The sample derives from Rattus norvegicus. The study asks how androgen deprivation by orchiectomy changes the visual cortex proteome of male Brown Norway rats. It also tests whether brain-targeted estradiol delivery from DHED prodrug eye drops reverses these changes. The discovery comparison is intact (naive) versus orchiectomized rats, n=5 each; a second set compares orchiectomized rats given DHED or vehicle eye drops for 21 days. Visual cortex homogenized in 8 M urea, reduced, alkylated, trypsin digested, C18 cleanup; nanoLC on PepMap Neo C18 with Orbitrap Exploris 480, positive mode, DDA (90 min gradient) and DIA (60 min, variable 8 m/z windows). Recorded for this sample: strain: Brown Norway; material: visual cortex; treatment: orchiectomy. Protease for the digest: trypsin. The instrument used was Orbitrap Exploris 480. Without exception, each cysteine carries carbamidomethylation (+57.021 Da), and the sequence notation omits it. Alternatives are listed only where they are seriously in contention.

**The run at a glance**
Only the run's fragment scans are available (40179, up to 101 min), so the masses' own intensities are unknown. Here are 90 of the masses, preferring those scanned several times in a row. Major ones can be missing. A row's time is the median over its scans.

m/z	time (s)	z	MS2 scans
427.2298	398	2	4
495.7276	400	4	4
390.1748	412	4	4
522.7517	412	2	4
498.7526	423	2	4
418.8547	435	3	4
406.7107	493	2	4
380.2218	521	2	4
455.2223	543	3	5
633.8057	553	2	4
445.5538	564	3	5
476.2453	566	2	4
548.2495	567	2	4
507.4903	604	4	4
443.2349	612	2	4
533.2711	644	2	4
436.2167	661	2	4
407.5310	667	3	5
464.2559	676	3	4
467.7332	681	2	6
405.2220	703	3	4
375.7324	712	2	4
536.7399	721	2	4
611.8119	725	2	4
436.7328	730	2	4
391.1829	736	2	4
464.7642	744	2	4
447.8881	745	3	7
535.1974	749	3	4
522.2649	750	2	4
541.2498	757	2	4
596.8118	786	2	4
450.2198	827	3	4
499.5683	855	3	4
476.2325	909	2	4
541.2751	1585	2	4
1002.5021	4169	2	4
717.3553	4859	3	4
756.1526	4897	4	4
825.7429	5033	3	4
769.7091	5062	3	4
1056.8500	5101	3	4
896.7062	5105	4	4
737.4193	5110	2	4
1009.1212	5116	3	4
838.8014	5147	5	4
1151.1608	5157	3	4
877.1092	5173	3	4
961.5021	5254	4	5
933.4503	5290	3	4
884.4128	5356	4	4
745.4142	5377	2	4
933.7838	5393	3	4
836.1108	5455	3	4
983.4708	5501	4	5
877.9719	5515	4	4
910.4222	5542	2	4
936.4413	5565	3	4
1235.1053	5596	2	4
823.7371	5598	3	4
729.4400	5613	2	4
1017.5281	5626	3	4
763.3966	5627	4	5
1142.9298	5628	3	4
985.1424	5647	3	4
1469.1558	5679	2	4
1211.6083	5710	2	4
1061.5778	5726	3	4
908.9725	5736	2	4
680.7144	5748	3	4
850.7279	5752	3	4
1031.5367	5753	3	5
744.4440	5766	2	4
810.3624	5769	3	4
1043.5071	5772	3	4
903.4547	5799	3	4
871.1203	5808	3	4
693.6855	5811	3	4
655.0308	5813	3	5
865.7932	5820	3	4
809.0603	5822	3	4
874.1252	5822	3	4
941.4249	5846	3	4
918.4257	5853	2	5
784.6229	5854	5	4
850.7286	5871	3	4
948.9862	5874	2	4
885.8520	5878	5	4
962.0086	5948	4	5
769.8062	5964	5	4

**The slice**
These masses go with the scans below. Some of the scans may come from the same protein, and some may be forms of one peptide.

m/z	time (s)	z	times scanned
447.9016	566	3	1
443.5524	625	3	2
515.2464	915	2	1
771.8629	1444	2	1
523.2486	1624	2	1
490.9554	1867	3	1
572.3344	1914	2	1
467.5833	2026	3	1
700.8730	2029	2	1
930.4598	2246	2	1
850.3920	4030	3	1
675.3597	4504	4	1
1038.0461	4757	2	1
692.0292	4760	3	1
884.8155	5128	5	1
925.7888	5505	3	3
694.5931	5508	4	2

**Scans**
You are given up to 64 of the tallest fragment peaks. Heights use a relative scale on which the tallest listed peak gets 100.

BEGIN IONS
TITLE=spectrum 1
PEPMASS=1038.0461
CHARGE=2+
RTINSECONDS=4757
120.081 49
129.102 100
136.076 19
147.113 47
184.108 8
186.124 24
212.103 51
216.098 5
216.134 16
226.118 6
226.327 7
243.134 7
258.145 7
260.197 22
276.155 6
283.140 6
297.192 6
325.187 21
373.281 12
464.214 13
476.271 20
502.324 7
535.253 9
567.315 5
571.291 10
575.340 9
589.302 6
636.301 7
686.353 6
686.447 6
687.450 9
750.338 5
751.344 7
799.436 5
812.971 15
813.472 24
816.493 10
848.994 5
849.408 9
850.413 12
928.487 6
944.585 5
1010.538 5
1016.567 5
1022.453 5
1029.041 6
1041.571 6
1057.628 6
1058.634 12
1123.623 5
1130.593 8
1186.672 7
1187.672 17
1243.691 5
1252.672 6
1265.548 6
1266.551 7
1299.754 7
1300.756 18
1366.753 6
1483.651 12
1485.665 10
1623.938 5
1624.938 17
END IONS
Call: EMSKLNQNLNDVLVSLEK via the M+1 peak, 0.90
Source protein: Myc box-dependent-interacting protein 1 (Bin1, O08839)
Identified fragments: y(1)-H2O at 129.102, y(1) at 147.113, y(2)-H2O at 258.145, y(2) at 276.155, y(4) at 476.271, b(5)-H2O at 571.291, y(5) at 575.340, b(5) at 589.302, y(9) at 1016.567, prec-NH3++ at 1029.041, y(11) at 1243.691

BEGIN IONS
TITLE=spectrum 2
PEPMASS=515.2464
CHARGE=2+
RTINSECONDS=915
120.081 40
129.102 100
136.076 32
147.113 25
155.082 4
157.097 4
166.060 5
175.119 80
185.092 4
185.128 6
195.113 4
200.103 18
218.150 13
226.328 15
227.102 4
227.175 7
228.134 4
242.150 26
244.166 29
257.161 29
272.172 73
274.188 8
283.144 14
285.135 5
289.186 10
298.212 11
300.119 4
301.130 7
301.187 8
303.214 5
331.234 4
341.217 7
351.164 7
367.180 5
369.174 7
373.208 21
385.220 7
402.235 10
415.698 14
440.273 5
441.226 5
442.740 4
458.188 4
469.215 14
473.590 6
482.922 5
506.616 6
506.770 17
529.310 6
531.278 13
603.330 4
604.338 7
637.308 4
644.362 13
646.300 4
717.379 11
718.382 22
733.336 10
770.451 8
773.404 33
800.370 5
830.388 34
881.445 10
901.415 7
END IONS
Call: AQPSDSAPEK, 0.90
Source protein: Myc box-dependent-interacting protein 1 (Bin1, O08839)
Identified fragments: y(1)-H2O at 129.102, y(1) at 147.113, b(2) at 200.103, y(3) at 373.208, y(8)++ at 415.698, y(5) at 531.278, y(6) at 646.300, y(7) at 733.336, y(8) at 830.388
Likely interfering peptide: EKELETGPK [z=2] - y(2) at 244.166, y(3) at 301.187, y(4) at 402.235, y(6) at 644.362, y(7) at 773.404

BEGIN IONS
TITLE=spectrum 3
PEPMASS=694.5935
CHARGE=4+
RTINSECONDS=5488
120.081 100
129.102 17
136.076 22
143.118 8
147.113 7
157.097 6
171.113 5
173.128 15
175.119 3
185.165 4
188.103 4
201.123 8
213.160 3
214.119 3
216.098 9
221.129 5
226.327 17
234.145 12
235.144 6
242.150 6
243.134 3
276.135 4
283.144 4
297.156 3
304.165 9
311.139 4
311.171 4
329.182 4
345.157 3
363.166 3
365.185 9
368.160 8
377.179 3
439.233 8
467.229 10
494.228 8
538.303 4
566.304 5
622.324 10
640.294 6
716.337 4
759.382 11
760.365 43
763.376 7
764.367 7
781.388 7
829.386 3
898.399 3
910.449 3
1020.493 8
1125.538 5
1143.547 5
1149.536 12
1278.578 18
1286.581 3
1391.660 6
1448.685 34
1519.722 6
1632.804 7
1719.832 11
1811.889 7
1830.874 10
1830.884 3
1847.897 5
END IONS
Call: VGFYVNTFQSIAGLEENFHKEMSK, 0.99
Source protein: Myc box-dependent-interacting protein 1 (Bin1, O08839)
Identified fragments: immonium F at 120.081, a(2) at 129.102, immonium Y at 136.076, int(GL-CO) at 143.118, y(1) at 147.113, b(2) at 157.097, int(GL) at 171.113, int(SI-CO) at 173.128, int(NT-CO) at 188.103, int(SI) at 201.123, int(VN) at 214.119, int(NT) at 216.098, y(2) at 234.145, int(IAG) at 242.150, int(LE) at 243.134, int(FQ) at 276.135, int(FY-CO) at 283.144, b(3) at 304.165, int(FY) at 311.139, int(QSI-H2O) at 311.171, int(QSI) at 329.182, int(NTF-H2O) at 345.157, int(NTF) at 363.166, y(3) at 365.185, int(GFY) at 368.160, int(YVN) at 377.179, a(4) at 439.233, b(4) at 467.229, y(4) at 494.228, y(5) at 622.324, y(12)-NH3++ at 716.337, y(6) at 759.382, y(13)++ at 760.365, b(7)-H2O at 763.376, b(7)-NH3 at 764.367, b(7) at 781.388, b(8)-H2O at 910.449, y(8) at 1020.493, b(10)-H2O at 1125.538, b(10) at 1143.547, y(9) at 1149.536, y(10) at 1278.578, y(11) at 1391.660, y(12) at 1448.685, y(13) at 1519.722, y(14) at 1632.804, y(15) at 1719.832, y(16)-NH3 at 1830.874, y(16) at 1847.897

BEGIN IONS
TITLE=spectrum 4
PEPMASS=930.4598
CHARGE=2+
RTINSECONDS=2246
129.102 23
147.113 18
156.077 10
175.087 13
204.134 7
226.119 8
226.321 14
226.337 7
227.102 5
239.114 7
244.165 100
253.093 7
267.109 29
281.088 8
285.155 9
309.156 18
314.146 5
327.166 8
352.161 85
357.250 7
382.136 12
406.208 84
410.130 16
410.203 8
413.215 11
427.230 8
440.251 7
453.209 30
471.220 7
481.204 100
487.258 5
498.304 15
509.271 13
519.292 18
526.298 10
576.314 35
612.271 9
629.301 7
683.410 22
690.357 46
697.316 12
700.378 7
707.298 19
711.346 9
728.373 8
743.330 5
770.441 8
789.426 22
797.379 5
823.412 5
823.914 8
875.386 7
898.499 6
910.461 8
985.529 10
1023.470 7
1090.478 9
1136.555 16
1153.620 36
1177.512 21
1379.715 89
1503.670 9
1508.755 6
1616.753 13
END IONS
Call: VN[Deamidated]HEPEPASGASPGATIPK, 0.95
Source protein: Myc box-dependent-interacting protein 1 (Bin1, O08839)
Identified fragments: y(1)-H2O at 129.102, y(1) at 147.113, int(PGA) at 226.119, int(EP) at 227.102, int(HE-CO) at 239.114, y(2) at 244.165, int(N[Deamidated]H) at 253.093, int(HE) at 267.109, int(PGAT) at 327.166, b(3) at 352.161, y(3) at 357.250, int(N[Deamidated]HE) at 382.136, int(PGATI) at 440.251, a(4) at 453.209, int(PASGAS) at 471.220, b(4) at 481.204, y(7) at 683.410, y(15)++ at 690.357, b(6) at 707.298, b(16)-H2O++ at 743.330, y(8) at 770.441, y(17)++ at 823.412, y(17)++ isotope at 823.914, b(8) at 875.386, y(10) at 898.499, y(11) at 985.529, b(11) at 1090.478, y(13) at 1153.620, b(12) at 1177.512, y(15) at 1379.715, b(16) at 1503.670, y(16) at 1508.755, b(17) at 1616.753

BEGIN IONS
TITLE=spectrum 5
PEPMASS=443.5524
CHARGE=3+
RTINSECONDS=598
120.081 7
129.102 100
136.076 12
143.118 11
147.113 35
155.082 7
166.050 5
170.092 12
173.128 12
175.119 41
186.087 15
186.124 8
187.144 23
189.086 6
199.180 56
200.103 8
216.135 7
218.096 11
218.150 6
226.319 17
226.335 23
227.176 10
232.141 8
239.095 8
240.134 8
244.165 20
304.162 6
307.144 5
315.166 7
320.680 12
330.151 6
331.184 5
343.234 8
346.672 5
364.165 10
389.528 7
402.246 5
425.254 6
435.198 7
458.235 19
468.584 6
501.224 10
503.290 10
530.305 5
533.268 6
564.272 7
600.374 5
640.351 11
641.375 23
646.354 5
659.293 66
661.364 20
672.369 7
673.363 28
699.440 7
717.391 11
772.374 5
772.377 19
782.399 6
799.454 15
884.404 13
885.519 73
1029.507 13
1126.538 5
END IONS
Relative to scan 2, this peptide measures about 299.16 Da heavier. Shared peaks include scan 2's b(2) and y(1). Moved by the same mass: scan 2's y(3) to 672.369 (y(6) here).
Call: AQPSDSAPEKGNK, 0.90
Source protein: Myc box-dependent-interacting protein 1 (Bin1, O08839)
Identified fragments: y(1)-H2O at 129.102, y(1) at 147.113, b(2) at 200.103, y(6) at 672.369
Likely interfering peptide: IISAHGCK [z=2] - b(2) at 227.176, y(2) at 307.144, y(3) at 364.165, y(4) at 501.224, y(6) at 659.293, y(7) at 772.377

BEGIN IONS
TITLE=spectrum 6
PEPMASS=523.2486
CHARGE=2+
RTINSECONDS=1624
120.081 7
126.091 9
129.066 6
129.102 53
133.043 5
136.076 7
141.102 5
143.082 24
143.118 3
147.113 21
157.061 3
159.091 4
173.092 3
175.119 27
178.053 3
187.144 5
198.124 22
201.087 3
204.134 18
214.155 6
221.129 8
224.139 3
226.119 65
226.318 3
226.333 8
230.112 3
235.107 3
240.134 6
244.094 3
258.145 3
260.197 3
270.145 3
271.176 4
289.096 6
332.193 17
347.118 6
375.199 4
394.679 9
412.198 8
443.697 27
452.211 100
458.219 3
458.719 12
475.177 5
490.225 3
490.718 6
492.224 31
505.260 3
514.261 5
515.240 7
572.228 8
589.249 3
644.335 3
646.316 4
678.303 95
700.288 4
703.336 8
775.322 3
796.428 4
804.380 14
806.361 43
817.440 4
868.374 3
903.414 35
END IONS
Call: AAPQWCQGK, 0.99
Source protein: Myc box-dependent-interacting protein 1 (Bin1, O08839)
Identified fragments: y(1)-H2O at 129.102, immonium C(cam) at 133.043, b(2) at 143.082, y(1) at 147.113, immonium W at 159.091, int(PQ-CO) at 198.124, y(2) at 204.134, int(PQ) at 226.119, b(3) at 240.134, int(CQ) at 289.096, y(3) at 332.193, int(WC) at 347.118, int(PQW) at 412.198, y(7)-NH3++ at 443.697, y(7)++ at 452.211, int(QWC) at 475.177, y(4) at 492.224, int(PQWC) at 572.228, y(5) at 678.303, int(PQWCQ) at 700.288, y(6) at 806.361, y(7) at 903.414

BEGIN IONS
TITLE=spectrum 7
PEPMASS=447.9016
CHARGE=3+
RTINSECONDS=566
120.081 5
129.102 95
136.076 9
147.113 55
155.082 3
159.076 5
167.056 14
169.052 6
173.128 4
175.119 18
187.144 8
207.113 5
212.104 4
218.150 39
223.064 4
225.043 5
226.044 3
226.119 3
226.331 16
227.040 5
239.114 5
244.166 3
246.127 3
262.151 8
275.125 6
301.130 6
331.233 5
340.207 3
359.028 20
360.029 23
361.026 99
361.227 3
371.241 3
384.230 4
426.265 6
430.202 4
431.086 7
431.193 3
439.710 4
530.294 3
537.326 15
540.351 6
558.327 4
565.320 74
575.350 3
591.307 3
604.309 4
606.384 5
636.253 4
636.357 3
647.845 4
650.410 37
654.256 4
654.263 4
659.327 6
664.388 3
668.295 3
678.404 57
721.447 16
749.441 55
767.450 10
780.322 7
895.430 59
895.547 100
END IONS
Call: HHYESLQTAKK, 0.90
Source protein: Myc box-dependent-interacting protein 1 (Bin1, O08839)
Identified fragments: y(1)-H2O at 129.102, immonium Y at 136.076, y(1) at 147.113, b(2) at 275.125, y(5)-NH3 at 558.327, y(5) at 575.350, b(5)-H2O at 636.253, b(5) at 654.263
Likely interfering peptide: TLRGHLAK [z=2] - y(2) at 218.150, y(3) at 331.233, b(3) at 371.241, b(5) at 565.320, b(6) at 678.404, b(7) at 749.441

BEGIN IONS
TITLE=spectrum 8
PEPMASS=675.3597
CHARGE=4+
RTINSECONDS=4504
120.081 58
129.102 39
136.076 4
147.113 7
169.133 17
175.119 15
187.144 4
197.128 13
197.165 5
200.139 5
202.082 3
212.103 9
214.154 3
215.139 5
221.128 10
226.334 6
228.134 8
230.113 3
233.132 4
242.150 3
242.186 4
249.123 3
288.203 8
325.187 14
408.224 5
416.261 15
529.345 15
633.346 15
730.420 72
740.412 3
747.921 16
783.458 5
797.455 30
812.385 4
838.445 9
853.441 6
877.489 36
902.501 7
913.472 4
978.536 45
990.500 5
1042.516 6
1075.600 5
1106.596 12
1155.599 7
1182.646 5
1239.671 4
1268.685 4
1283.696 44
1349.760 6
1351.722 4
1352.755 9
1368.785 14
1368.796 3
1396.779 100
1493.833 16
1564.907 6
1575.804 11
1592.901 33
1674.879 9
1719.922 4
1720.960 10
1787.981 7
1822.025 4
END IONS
Call: LNQNLNDVLVSLEKQHGSNTFTVK, 0.90
Source protein: Myc box-dependent-interacting protein 1 (Bin1, O08839)
Identified fragments: immonium F at 120.081, y(1)-H2O at 129.102, y(1) at 147.113, a(2) at 200.139, b(2) at 228.134, b(7) at 812.385, y(8) at 853.441, y(9) at 990.500, y(14) at 1575.804, y(15) at 1674.879
Likely interfering peptide: KLLEGEENRITIPVQTFSNLQIR [z=4] - y(1) at 175.119, b(2) at 242.186, y(2) at 288.203, y(3) at 416.261, y(4) at 529.345, y(6) at 730.420, y(7) at 877.489, y(8) at 978.536, y(9) at 1106.596, b(10) at 1182.646, b(11) at 1283.696, b(12) at 1396.779, b(13) at 1493.833, b(14) at 1592.901, b(15) at 1720.960

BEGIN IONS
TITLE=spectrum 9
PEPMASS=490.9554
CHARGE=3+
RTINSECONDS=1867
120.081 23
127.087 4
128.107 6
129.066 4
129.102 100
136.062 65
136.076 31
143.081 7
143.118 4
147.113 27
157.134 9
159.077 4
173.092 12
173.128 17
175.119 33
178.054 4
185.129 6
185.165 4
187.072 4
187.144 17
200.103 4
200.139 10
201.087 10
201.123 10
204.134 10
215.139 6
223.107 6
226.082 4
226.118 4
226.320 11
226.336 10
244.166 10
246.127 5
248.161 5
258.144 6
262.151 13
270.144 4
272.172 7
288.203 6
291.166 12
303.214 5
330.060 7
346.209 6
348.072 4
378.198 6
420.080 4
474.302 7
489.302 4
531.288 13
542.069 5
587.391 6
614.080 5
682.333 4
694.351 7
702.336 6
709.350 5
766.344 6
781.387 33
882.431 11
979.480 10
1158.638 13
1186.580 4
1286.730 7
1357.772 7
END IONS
Call: IAKAEEELIKAQK, 0.90
Source protein: a variant or close relative of Myc box-dependent-interacting protein 1 (Bin1, O08839)
Identified fragments: y(1)-H2O at 129.102, y(1) at 147.113, a(2) at 157.134, b(2) at 185.129, y(2)-NH3 at 258.144, y(3) at 346.209, y(4) at 474.302, y(5) at 587.391, y(10) at 1158.638, y(11) at 1286.730, y(12) at 1357.772

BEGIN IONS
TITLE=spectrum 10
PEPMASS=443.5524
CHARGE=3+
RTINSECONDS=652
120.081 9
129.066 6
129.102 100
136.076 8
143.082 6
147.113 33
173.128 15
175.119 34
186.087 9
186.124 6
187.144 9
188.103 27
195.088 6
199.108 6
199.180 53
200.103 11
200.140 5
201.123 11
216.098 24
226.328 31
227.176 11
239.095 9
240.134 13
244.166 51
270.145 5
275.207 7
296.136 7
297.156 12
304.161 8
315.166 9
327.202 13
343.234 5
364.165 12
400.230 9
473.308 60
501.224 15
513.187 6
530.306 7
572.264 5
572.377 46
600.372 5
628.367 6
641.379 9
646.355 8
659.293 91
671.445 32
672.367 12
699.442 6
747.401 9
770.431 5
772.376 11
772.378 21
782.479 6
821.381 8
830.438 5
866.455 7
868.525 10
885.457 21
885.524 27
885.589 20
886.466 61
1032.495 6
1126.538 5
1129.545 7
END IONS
Same precursor as scan 5. Recurring here: scan 5's b(2), y(1) and y(6).
Call: AQPSDSAPEKGNK, 0.90
Source protein: Myc box-dependent-interacting protein 1 (Bin1, O08839)
Identified fragments: y(1)-H2O at 129.102, y(1) at 147.113, b(2) at 200.103, b(3) at 297.156, y(6) at 672.367, y(8) at 830.438, y(10) at 1032.495, y(11) at 1129.545
Likely interfering peptide: IISAHGCK [z=2] - b(2) at 227.176, y(3) at 364.165, y(4) at 501.224, y(5) at 572.264, y(6) at 659.293, y(7) at 772.378

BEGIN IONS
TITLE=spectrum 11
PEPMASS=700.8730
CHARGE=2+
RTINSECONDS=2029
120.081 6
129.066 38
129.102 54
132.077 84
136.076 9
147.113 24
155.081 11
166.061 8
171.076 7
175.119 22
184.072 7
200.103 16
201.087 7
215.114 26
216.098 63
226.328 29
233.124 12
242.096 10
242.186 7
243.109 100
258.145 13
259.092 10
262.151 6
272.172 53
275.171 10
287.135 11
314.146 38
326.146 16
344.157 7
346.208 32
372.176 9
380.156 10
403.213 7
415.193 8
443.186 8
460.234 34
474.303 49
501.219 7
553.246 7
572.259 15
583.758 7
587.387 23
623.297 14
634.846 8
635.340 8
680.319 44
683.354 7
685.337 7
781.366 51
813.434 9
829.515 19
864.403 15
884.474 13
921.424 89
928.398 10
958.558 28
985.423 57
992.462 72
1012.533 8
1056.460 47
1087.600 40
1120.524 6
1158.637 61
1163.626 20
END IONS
Call: NQAEEELIKAQK, 0.99
Source protein: Myc box-dependent-interacting protein 1 (Bin1, O08839)
Identified fragments: y(1)-H2O at 129.102, y(1) at 147.113, a(2) at 215.114, b(2) at 243.109, y(2)-NH3 at 258.145, y(2) at 275.171, b(3) at 314.146, y(3) at 346.208, int(EEL) at 372.176, a(4) at 415.193, b(4) at 443.186, y(4) at 474.303, int(EEEL) at 501.219, y(5) at 587.387, y(11)-H2O++ at 634.846, y(11)-NH3++ at 635.340, y(7) at 829.515, y(8) at 958.558, y(9) at 1087.600, y(10) at 1158.637

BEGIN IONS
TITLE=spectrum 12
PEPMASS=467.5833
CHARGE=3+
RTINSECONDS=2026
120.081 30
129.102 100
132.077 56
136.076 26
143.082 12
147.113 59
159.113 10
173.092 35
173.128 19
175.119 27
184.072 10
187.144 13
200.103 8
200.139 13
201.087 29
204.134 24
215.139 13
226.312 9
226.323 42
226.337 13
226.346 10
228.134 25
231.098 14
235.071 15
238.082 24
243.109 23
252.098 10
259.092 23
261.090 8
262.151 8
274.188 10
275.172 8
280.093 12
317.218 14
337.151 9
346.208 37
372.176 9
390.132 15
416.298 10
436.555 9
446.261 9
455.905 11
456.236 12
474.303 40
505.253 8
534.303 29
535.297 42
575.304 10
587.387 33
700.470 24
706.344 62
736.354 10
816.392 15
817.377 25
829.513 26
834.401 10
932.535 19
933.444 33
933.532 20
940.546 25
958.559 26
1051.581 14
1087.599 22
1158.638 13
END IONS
The same neutral mass as scan 11, in a different charge state and at about the same time. Recurring here: scan 11's y(2), y(3), y(4), y(5), y(7), y(8), y(9) and y(10).
Call: NQAEEELIKAQK, 0.99
Source protein: Myc box-dependent-interacting protein 1 (Bin1, O08839)
Identified fragments: y(1)-H2O at 129.102, y(1) at 147.113, b(2) at 243.109, y(2) at 275.172, y(3) at 346.208, int(EEL) at 372.176, y(4) at 474.303, y(9)-H2O++ at 535.297, y(5) at 587.387, y(6) at 700.470, y(7) at 829.513, y(8)-H2O at 940.546, y(8) at 958.559, y(9) at 1087.599, y(10) at 1158.638
Likely interfering peptide: VQMEELGK [z=2] - y(2) at 204.134, b(2) at 228.134, y(3) at 317.218, y(4) at 446.261, y(5) at 575.304, y(6) at 706.344, y(7) at 834.401

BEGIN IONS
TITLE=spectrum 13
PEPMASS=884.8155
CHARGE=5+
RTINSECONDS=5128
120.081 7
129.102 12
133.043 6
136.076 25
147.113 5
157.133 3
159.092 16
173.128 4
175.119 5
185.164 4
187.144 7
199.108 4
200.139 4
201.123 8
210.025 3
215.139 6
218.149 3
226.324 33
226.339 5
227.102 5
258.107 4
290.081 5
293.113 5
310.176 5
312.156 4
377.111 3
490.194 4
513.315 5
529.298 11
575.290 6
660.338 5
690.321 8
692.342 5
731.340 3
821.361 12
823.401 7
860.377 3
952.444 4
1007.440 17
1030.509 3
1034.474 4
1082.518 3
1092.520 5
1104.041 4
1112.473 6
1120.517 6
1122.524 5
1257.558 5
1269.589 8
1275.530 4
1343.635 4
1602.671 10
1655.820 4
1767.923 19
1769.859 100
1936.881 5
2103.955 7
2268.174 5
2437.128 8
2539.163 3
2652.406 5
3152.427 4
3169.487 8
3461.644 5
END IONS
Call: LSECLQEVYEPEWPGRDEANKIAENNDLLWMDYHQK, 0.90
Source protein: Myc box-dependent-interacting protein 1 (Bin1, O08839)
Identified fragments: y(1)-H2O at 129.102, immonium C(cam) at 133.043, immonium Y at 136.076, y(1) at 147.113, immonium W at 159.092, a(2) at 173.128, b(2) at 201.123, b(3)-H2O at 312.156, int(SEC) at 377.111, b(4) at 490.194, y(4) at 575.290, y(5) at 690.321, b(6) at 731.340, y(6) at 821.361, b(7) at 860.377, y(7) at 1007.440, y(8) at 1120.517, b(9) at 1122.524, b(21)-NH3++ at 1257.558, y(26)-NH3 at 3152.427, y(26) at 3169.487
Likely interfering peptide: VLYCGVCSLPTEYCEYMPDVAK [z=3] - y(2) at 218.149, y(5) at 529.298, y(6) at 660.338, b(6) at 692.342, y(7) at 823.401, y(8) at 952.444, y(9) at 1112.473, y(10) at 1275.530, y(13) at 1602.671

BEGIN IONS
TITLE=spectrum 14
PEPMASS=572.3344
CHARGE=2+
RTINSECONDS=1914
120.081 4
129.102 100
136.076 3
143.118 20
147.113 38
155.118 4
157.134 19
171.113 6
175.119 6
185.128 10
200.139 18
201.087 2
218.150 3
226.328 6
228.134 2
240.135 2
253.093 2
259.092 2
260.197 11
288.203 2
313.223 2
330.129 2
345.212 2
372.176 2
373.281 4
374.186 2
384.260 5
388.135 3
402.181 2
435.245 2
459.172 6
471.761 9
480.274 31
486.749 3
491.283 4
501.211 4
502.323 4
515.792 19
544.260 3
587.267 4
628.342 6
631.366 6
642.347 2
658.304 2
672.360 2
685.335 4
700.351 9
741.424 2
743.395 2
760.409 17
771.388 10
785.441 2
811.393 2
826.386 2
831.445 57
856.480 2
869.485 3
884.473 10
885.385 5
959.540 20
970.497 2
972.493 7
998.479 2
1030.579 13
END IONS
Compared with scan 9, the neutral mass is about 327.19 Da lighter. Recurring here: that scan's b(2) and y(1). Shifted by that mass: scan 9's y(5) to 260.197 (y(2) here), y(10) to 831.445 (y(7) here), y(11) to 959.540 (y(8) here), y(12) to 1030.579 (y(9) here).
Call: IAKAEEELIK, 0.99
Source protein: a variant or close relative of Myc box-dependent-interacting protein 1 (Bin1, O08839)
Identified fragments: y(1)-H2O at 129.102, y(1) at 147.113, a(2) at 157.134, b(2) at 185.128, int(AK) at 200.139, int(AE) at 201.087, int(EE) at 259.092, y(2) at 260.197, b(3) at 313.223, int(AEE) at 330.129, int(EEL) at 372.176, y(3) at 373.281, b(4) at 384.260, int(EEE) at 388.135, int(AEEE) at 459.172, y(8)-NH3++ at 471.761, y(8)++ at 480.274, y(4) at 502.323, y(9)++ at 515.792, y(5) at 631.366, b(6) at 642.347, a(7) at 743.395, y(6) at 760.409, b(7) at 771.388, y(7) at 831.445, a(8) at 856.480, b(8) at 884.473, y(8) at 959.540, y(9) at 1030.579

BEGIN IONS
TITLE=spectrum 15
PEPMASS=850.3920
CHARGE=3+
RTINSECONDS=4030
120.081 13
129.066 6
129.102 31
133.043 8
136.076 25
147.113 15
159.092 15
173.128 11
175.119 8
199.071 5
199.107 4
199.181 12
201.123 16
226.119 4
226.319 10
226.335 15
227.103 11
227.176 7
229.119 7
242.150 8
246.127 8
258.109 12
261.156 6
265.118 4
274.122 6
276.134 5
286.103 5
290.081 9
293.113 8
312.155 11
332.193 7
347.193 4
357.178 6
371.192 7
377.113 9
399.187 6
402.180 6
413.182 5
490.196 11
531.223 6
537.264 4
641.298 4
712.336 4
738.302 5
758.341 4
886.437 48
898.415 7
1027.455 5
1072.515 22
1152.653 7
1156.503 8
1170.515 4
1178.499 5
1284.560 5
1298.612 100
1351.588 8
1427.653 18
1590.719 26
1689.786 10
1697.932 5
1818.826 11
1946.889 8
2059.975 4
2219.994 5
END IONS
Relative to scan 13, this peptide measures about 1870.89 Da lighter. The peaks in common include scan 13's b(2), b(4) and y(1). Moved by the same mass: that scan's y(26) to 1298.612 (y(11) here).
Call: LSECLQEVYEPEWPGRDEANK, 0.99
Source protein: Myc box-dependent-interacting protein 1 (Bin1, O08839)
Identified fragments: y(1)-H2O at 129.102, immonium C(cam) at 133.043, immonium Y at 136.076, y(1) at 147.113, immonium W at 159.092, a(2) at 173.128, int(EP-CO) at 199.107, b(2) at 201.123, int(EP) at 227.103, int(EV) at 229.119, int(LQ) at 242.150, int(CL-CO) at 246.127, int(QE) at 258.109, y(2) at 261.156, int(YE-CO) at 265.118, int(CL) at 274.122, int(EC) at 290.081, int(YE) at 293.113, b(3)-H2O at 312.155, y(3) at 332.193, int(QEV) at 357.178, int(LQE) at 371.192, int(SEC) at 377.113, int(CLQ) at 402.180, int(PEW) at 413.182, b(4) at 490.196, int(ECLQ) at 531.223, y(11)-NH3++ at 641.298, y(8) at 886.437, y(9) at 1072.515, y(11) at 1298.612, y(12) at 1427.653, y(13) at 1590.719, y(14) at 1689.786, y(15) at 1818.826, y(16) at 1946.889, y(17) at 2059.975, y(18) at 2219.994

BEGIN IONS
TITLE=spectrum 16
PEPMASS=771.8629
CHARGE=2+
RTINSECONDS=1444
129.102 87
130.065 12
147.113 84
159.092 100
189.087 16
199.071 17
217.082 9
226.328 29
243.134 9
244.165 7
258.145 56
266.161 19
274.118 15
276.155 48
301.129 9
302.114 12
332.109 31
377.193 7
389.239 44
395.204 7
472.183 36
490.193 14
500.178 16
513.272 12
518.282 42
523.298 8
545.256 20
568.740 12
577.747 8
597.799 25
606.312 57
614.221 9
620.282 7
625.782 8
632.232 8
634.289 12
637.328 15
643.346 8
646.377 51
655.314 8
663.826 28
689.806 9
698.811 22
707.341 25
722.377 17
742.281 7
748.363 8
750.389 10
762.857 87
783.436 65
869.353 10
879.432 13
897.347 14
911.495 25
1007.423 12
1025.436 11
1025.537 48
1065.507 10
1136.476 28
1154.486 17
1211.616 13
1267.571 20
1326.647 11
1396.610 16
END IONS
Call: ESDWNQHKELEK, 0.99
Source protein: Myc box-dependent-interacting protein 1 (Bin1, O08839)
Identified fragments: y(1)-H2O at 129.102, y(1) at 147.113, immonium W at 159.092, a(2) at 189.087, b(2)-H2O at 199.071, b(2) at 217.082, int(EL) at 243.134, y(2)-H2O at 258.145, int(HK) at 266.161, int(DW-CO) at 274.118, y(2) at 276.155, int(WN) at 301.129, int(DW) at 302.114, b(3) at 332.109, int(HKE-H2O) at 377.193, y(3) at 389.239, int(HKE) at 395.204, b(4)-H2O at 500.178, y(8)++ at 513.272, y(4) at 518.282, b(9)-H2O++ at 568.740, b(9)++ at 577.747, y(9)-NH3++ at 597.799, y(9)++ at 606.312, b(5)-H2O at 614.221, b(10)-NH3++ at 625.782, b(5) at 632.232, b(10)++ at 634.289, y(5) at 646.377, y(10)-NH3++ at 655.314, y(10)++ at 663.826, b(11)-H2O++ at 689.806, b(11)++ at 698.811, y(11)++ at 707.341, b(6)-H2O at 742.281, prec-H2O++ at 762.857, y(6) at 783.436, a(7) at 869.353, b(7) at 897.347, y(7) at 911.495, b(8) at 1025.436, y(8) at 1025.537, b(9)-H2O at 1136.476, b(9) at 1154.486, y(9) at 1211.616, b(10) at 1267.571, y(10) at 1326.647, b(11) at 1396.610

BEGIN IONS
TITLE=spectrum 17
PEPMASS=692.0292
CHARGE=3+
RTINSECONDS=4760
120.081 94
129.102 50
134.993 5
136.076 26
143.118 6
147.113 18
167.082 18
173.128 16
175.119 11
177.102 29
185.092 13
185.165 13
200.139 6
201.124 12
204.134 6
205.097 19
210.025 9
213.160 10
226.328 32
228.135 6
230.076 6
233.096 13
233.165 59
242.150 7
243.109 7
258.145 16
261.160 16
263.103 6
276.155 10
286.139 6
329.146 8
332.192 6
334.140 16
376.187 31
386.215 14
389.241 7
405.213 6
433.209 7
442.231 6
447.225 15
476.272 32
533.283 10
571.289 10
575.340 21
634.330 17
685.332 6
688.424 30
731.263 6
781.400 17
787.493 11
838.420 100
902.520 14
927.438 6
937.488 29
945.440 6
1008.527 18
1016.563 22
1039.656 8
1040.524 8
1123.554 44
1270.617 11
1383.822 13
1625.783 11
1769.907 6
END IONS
Call: EMSKLNQNLNDVLVSLEK, 0.90
Source protein: Myc box-dependent-interacting protein 1 (Bin1, O08839)
Identified fragments: y(1)-H2O at 129.102, y(1) at 147.113, a(2) at 233.096, y(2)-H2O at 258.145, y(2) at 276.155, int(NDV) at 329.146, y(3) at 389.241, int(LNDV) at 442.231, y(4) at 476.272, b(5)-H2O at 571.289, y(5) at 575.340, b(6)-H2O at 685.332, y(6) at 688.424, y(7) at 787.493, y(8) at 902.520, b(8)-H2O at 927.438, b(8) at 945.440, y(9) at 1016.563, b(9)-H2O at 1040.524

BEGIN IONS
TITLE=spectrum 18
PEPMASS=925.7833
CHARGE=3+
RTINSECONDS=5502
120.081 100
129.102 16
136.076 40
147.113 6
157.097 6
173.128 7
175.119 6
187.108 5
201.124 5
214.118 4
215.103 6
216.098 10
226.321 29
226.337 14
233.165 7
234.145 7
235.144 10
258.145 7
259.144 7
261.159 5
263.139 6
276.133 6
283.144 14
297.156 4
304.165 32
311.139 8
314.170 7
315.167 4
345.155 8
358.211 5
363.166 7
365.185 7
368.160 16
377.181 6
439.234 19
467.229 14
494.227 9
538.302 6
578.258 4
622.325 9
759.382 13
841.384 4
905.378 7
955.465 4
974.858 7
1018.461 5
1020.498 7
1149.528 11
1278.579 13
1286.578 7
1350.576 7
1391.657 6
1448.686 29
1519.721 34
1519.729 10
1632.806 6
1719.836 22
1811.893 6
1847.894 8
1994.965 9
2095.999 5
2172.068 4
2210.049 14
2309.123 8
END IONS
The same neutral mass as scan 3, at another charge and at about the same time. Recurring here: that scan's y(9), y(10), y(11), y(12), y(13), y(14), y(15) and y(16).
Call: VGFYVNTFQSIAGLEENFHKEMSK, 0.99
Source protein: Myc box-dependent-interacting protein 1 (Bin1, O08839)
Identified fragments: immonium F at 120.081, a(2) at 129.102, immonium Y at 136.076, y(1) at 147.113, b(2) at 157.097, int(VN) at 214.118, int(NT) at 216.098, y(2) at 234.145, int(YV-CO) at 235.144, int(YV) at 263.139, int(FQ) at 276.133, int(FY-CO) at 283.144, int(VNT-H2O) at 297.156, b(3) at 304.165, int(FY) at 311.139, int(VNT) at 315.167, int(NTF-H2O) at 345.155, int(NTF) at 363.166, y(3) at 365.185, int(GFY) at 368.160, int(YVN) at 377.181, a(4) at 439.234, b(4) at 467.229, y(4) at 494.227, y(5) at 622.325, y(6) at 759.382, y(8) at 1020.498, y(9) at 1149.528, y(10) at 1278.579, y(11) at 1391.657, y(12) at 1448.686, y(13) at 1519.721, y(14) at 1632.806, y(15) at 1719.836, y(16) at 1847.894, y(17) at 1994.965, y(18) at 2095.999, y(19) at 2210.049, y(20) at 2309.123
Likely interfering peptide: TVGMLSNMISFYDM[Oxidation]AR [z=2] - y(1) at 175.119, b(2) at 201.124, b(3) at 258.145, y(7) at 905.378, y(8) at 1018.461, y(11) at 1350.576

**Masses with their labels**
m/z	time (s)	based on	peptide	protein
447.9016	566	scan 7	HHYESLQTAKK	Bin1
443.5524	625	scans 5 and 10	AQPSDSAPEKGNK	Bin1
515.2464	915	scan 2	AQPSDSAPEK	Bin1
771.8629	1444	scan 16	ESDWNQHKELEK	Bin1
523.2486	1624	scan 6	AAPQWCQGK	Bin1
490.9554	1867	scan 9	IAKAEEELIKAQK	a variant or close relative of Bin1
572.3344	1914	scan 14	IAKAEEELIK	a variant or close relative of Bin1
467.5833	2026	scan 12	NQAEEELIKAQK	Bin1
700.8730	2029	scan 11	NQAEEELIKAQK	Bin1
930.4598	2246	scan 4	VN[Deamidated]HEPEPASGASPGATIPK	Bin1
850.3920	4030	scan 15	LSECLQEVYEPEWPGRDEANK	Bin1
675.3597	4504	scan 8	LNQNLNDVLVSLEKQHGSNTFTVK	Bin1
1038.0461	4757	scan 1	EMSKLNQNLNDVLVSLEK via the M+1 peak	Bin1
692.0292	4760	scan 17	EMSKLNQNLNDVLVSLEK	Bin1
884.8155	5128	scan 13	LSECLQEVYEPEWPGRDEANKIAENNDLLWMDYHQK	Bin1
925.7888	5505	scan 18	VGFYVNTFQSIAGLEENFHKEMSK	Bin1
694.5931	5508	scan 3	VGFYVNTFQSIAGLEENFHKEMSK	Bin1

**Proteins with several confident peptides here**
- Scans 1, 2, 3, 4, 5, 6, 7, 8, 9, 10, 11, 12, 13, 14, 15, 16, 17 and 18: 14 peptides of Myc box-dependent-interacting protein 1 (Bin1, O08839) or of its close relatives.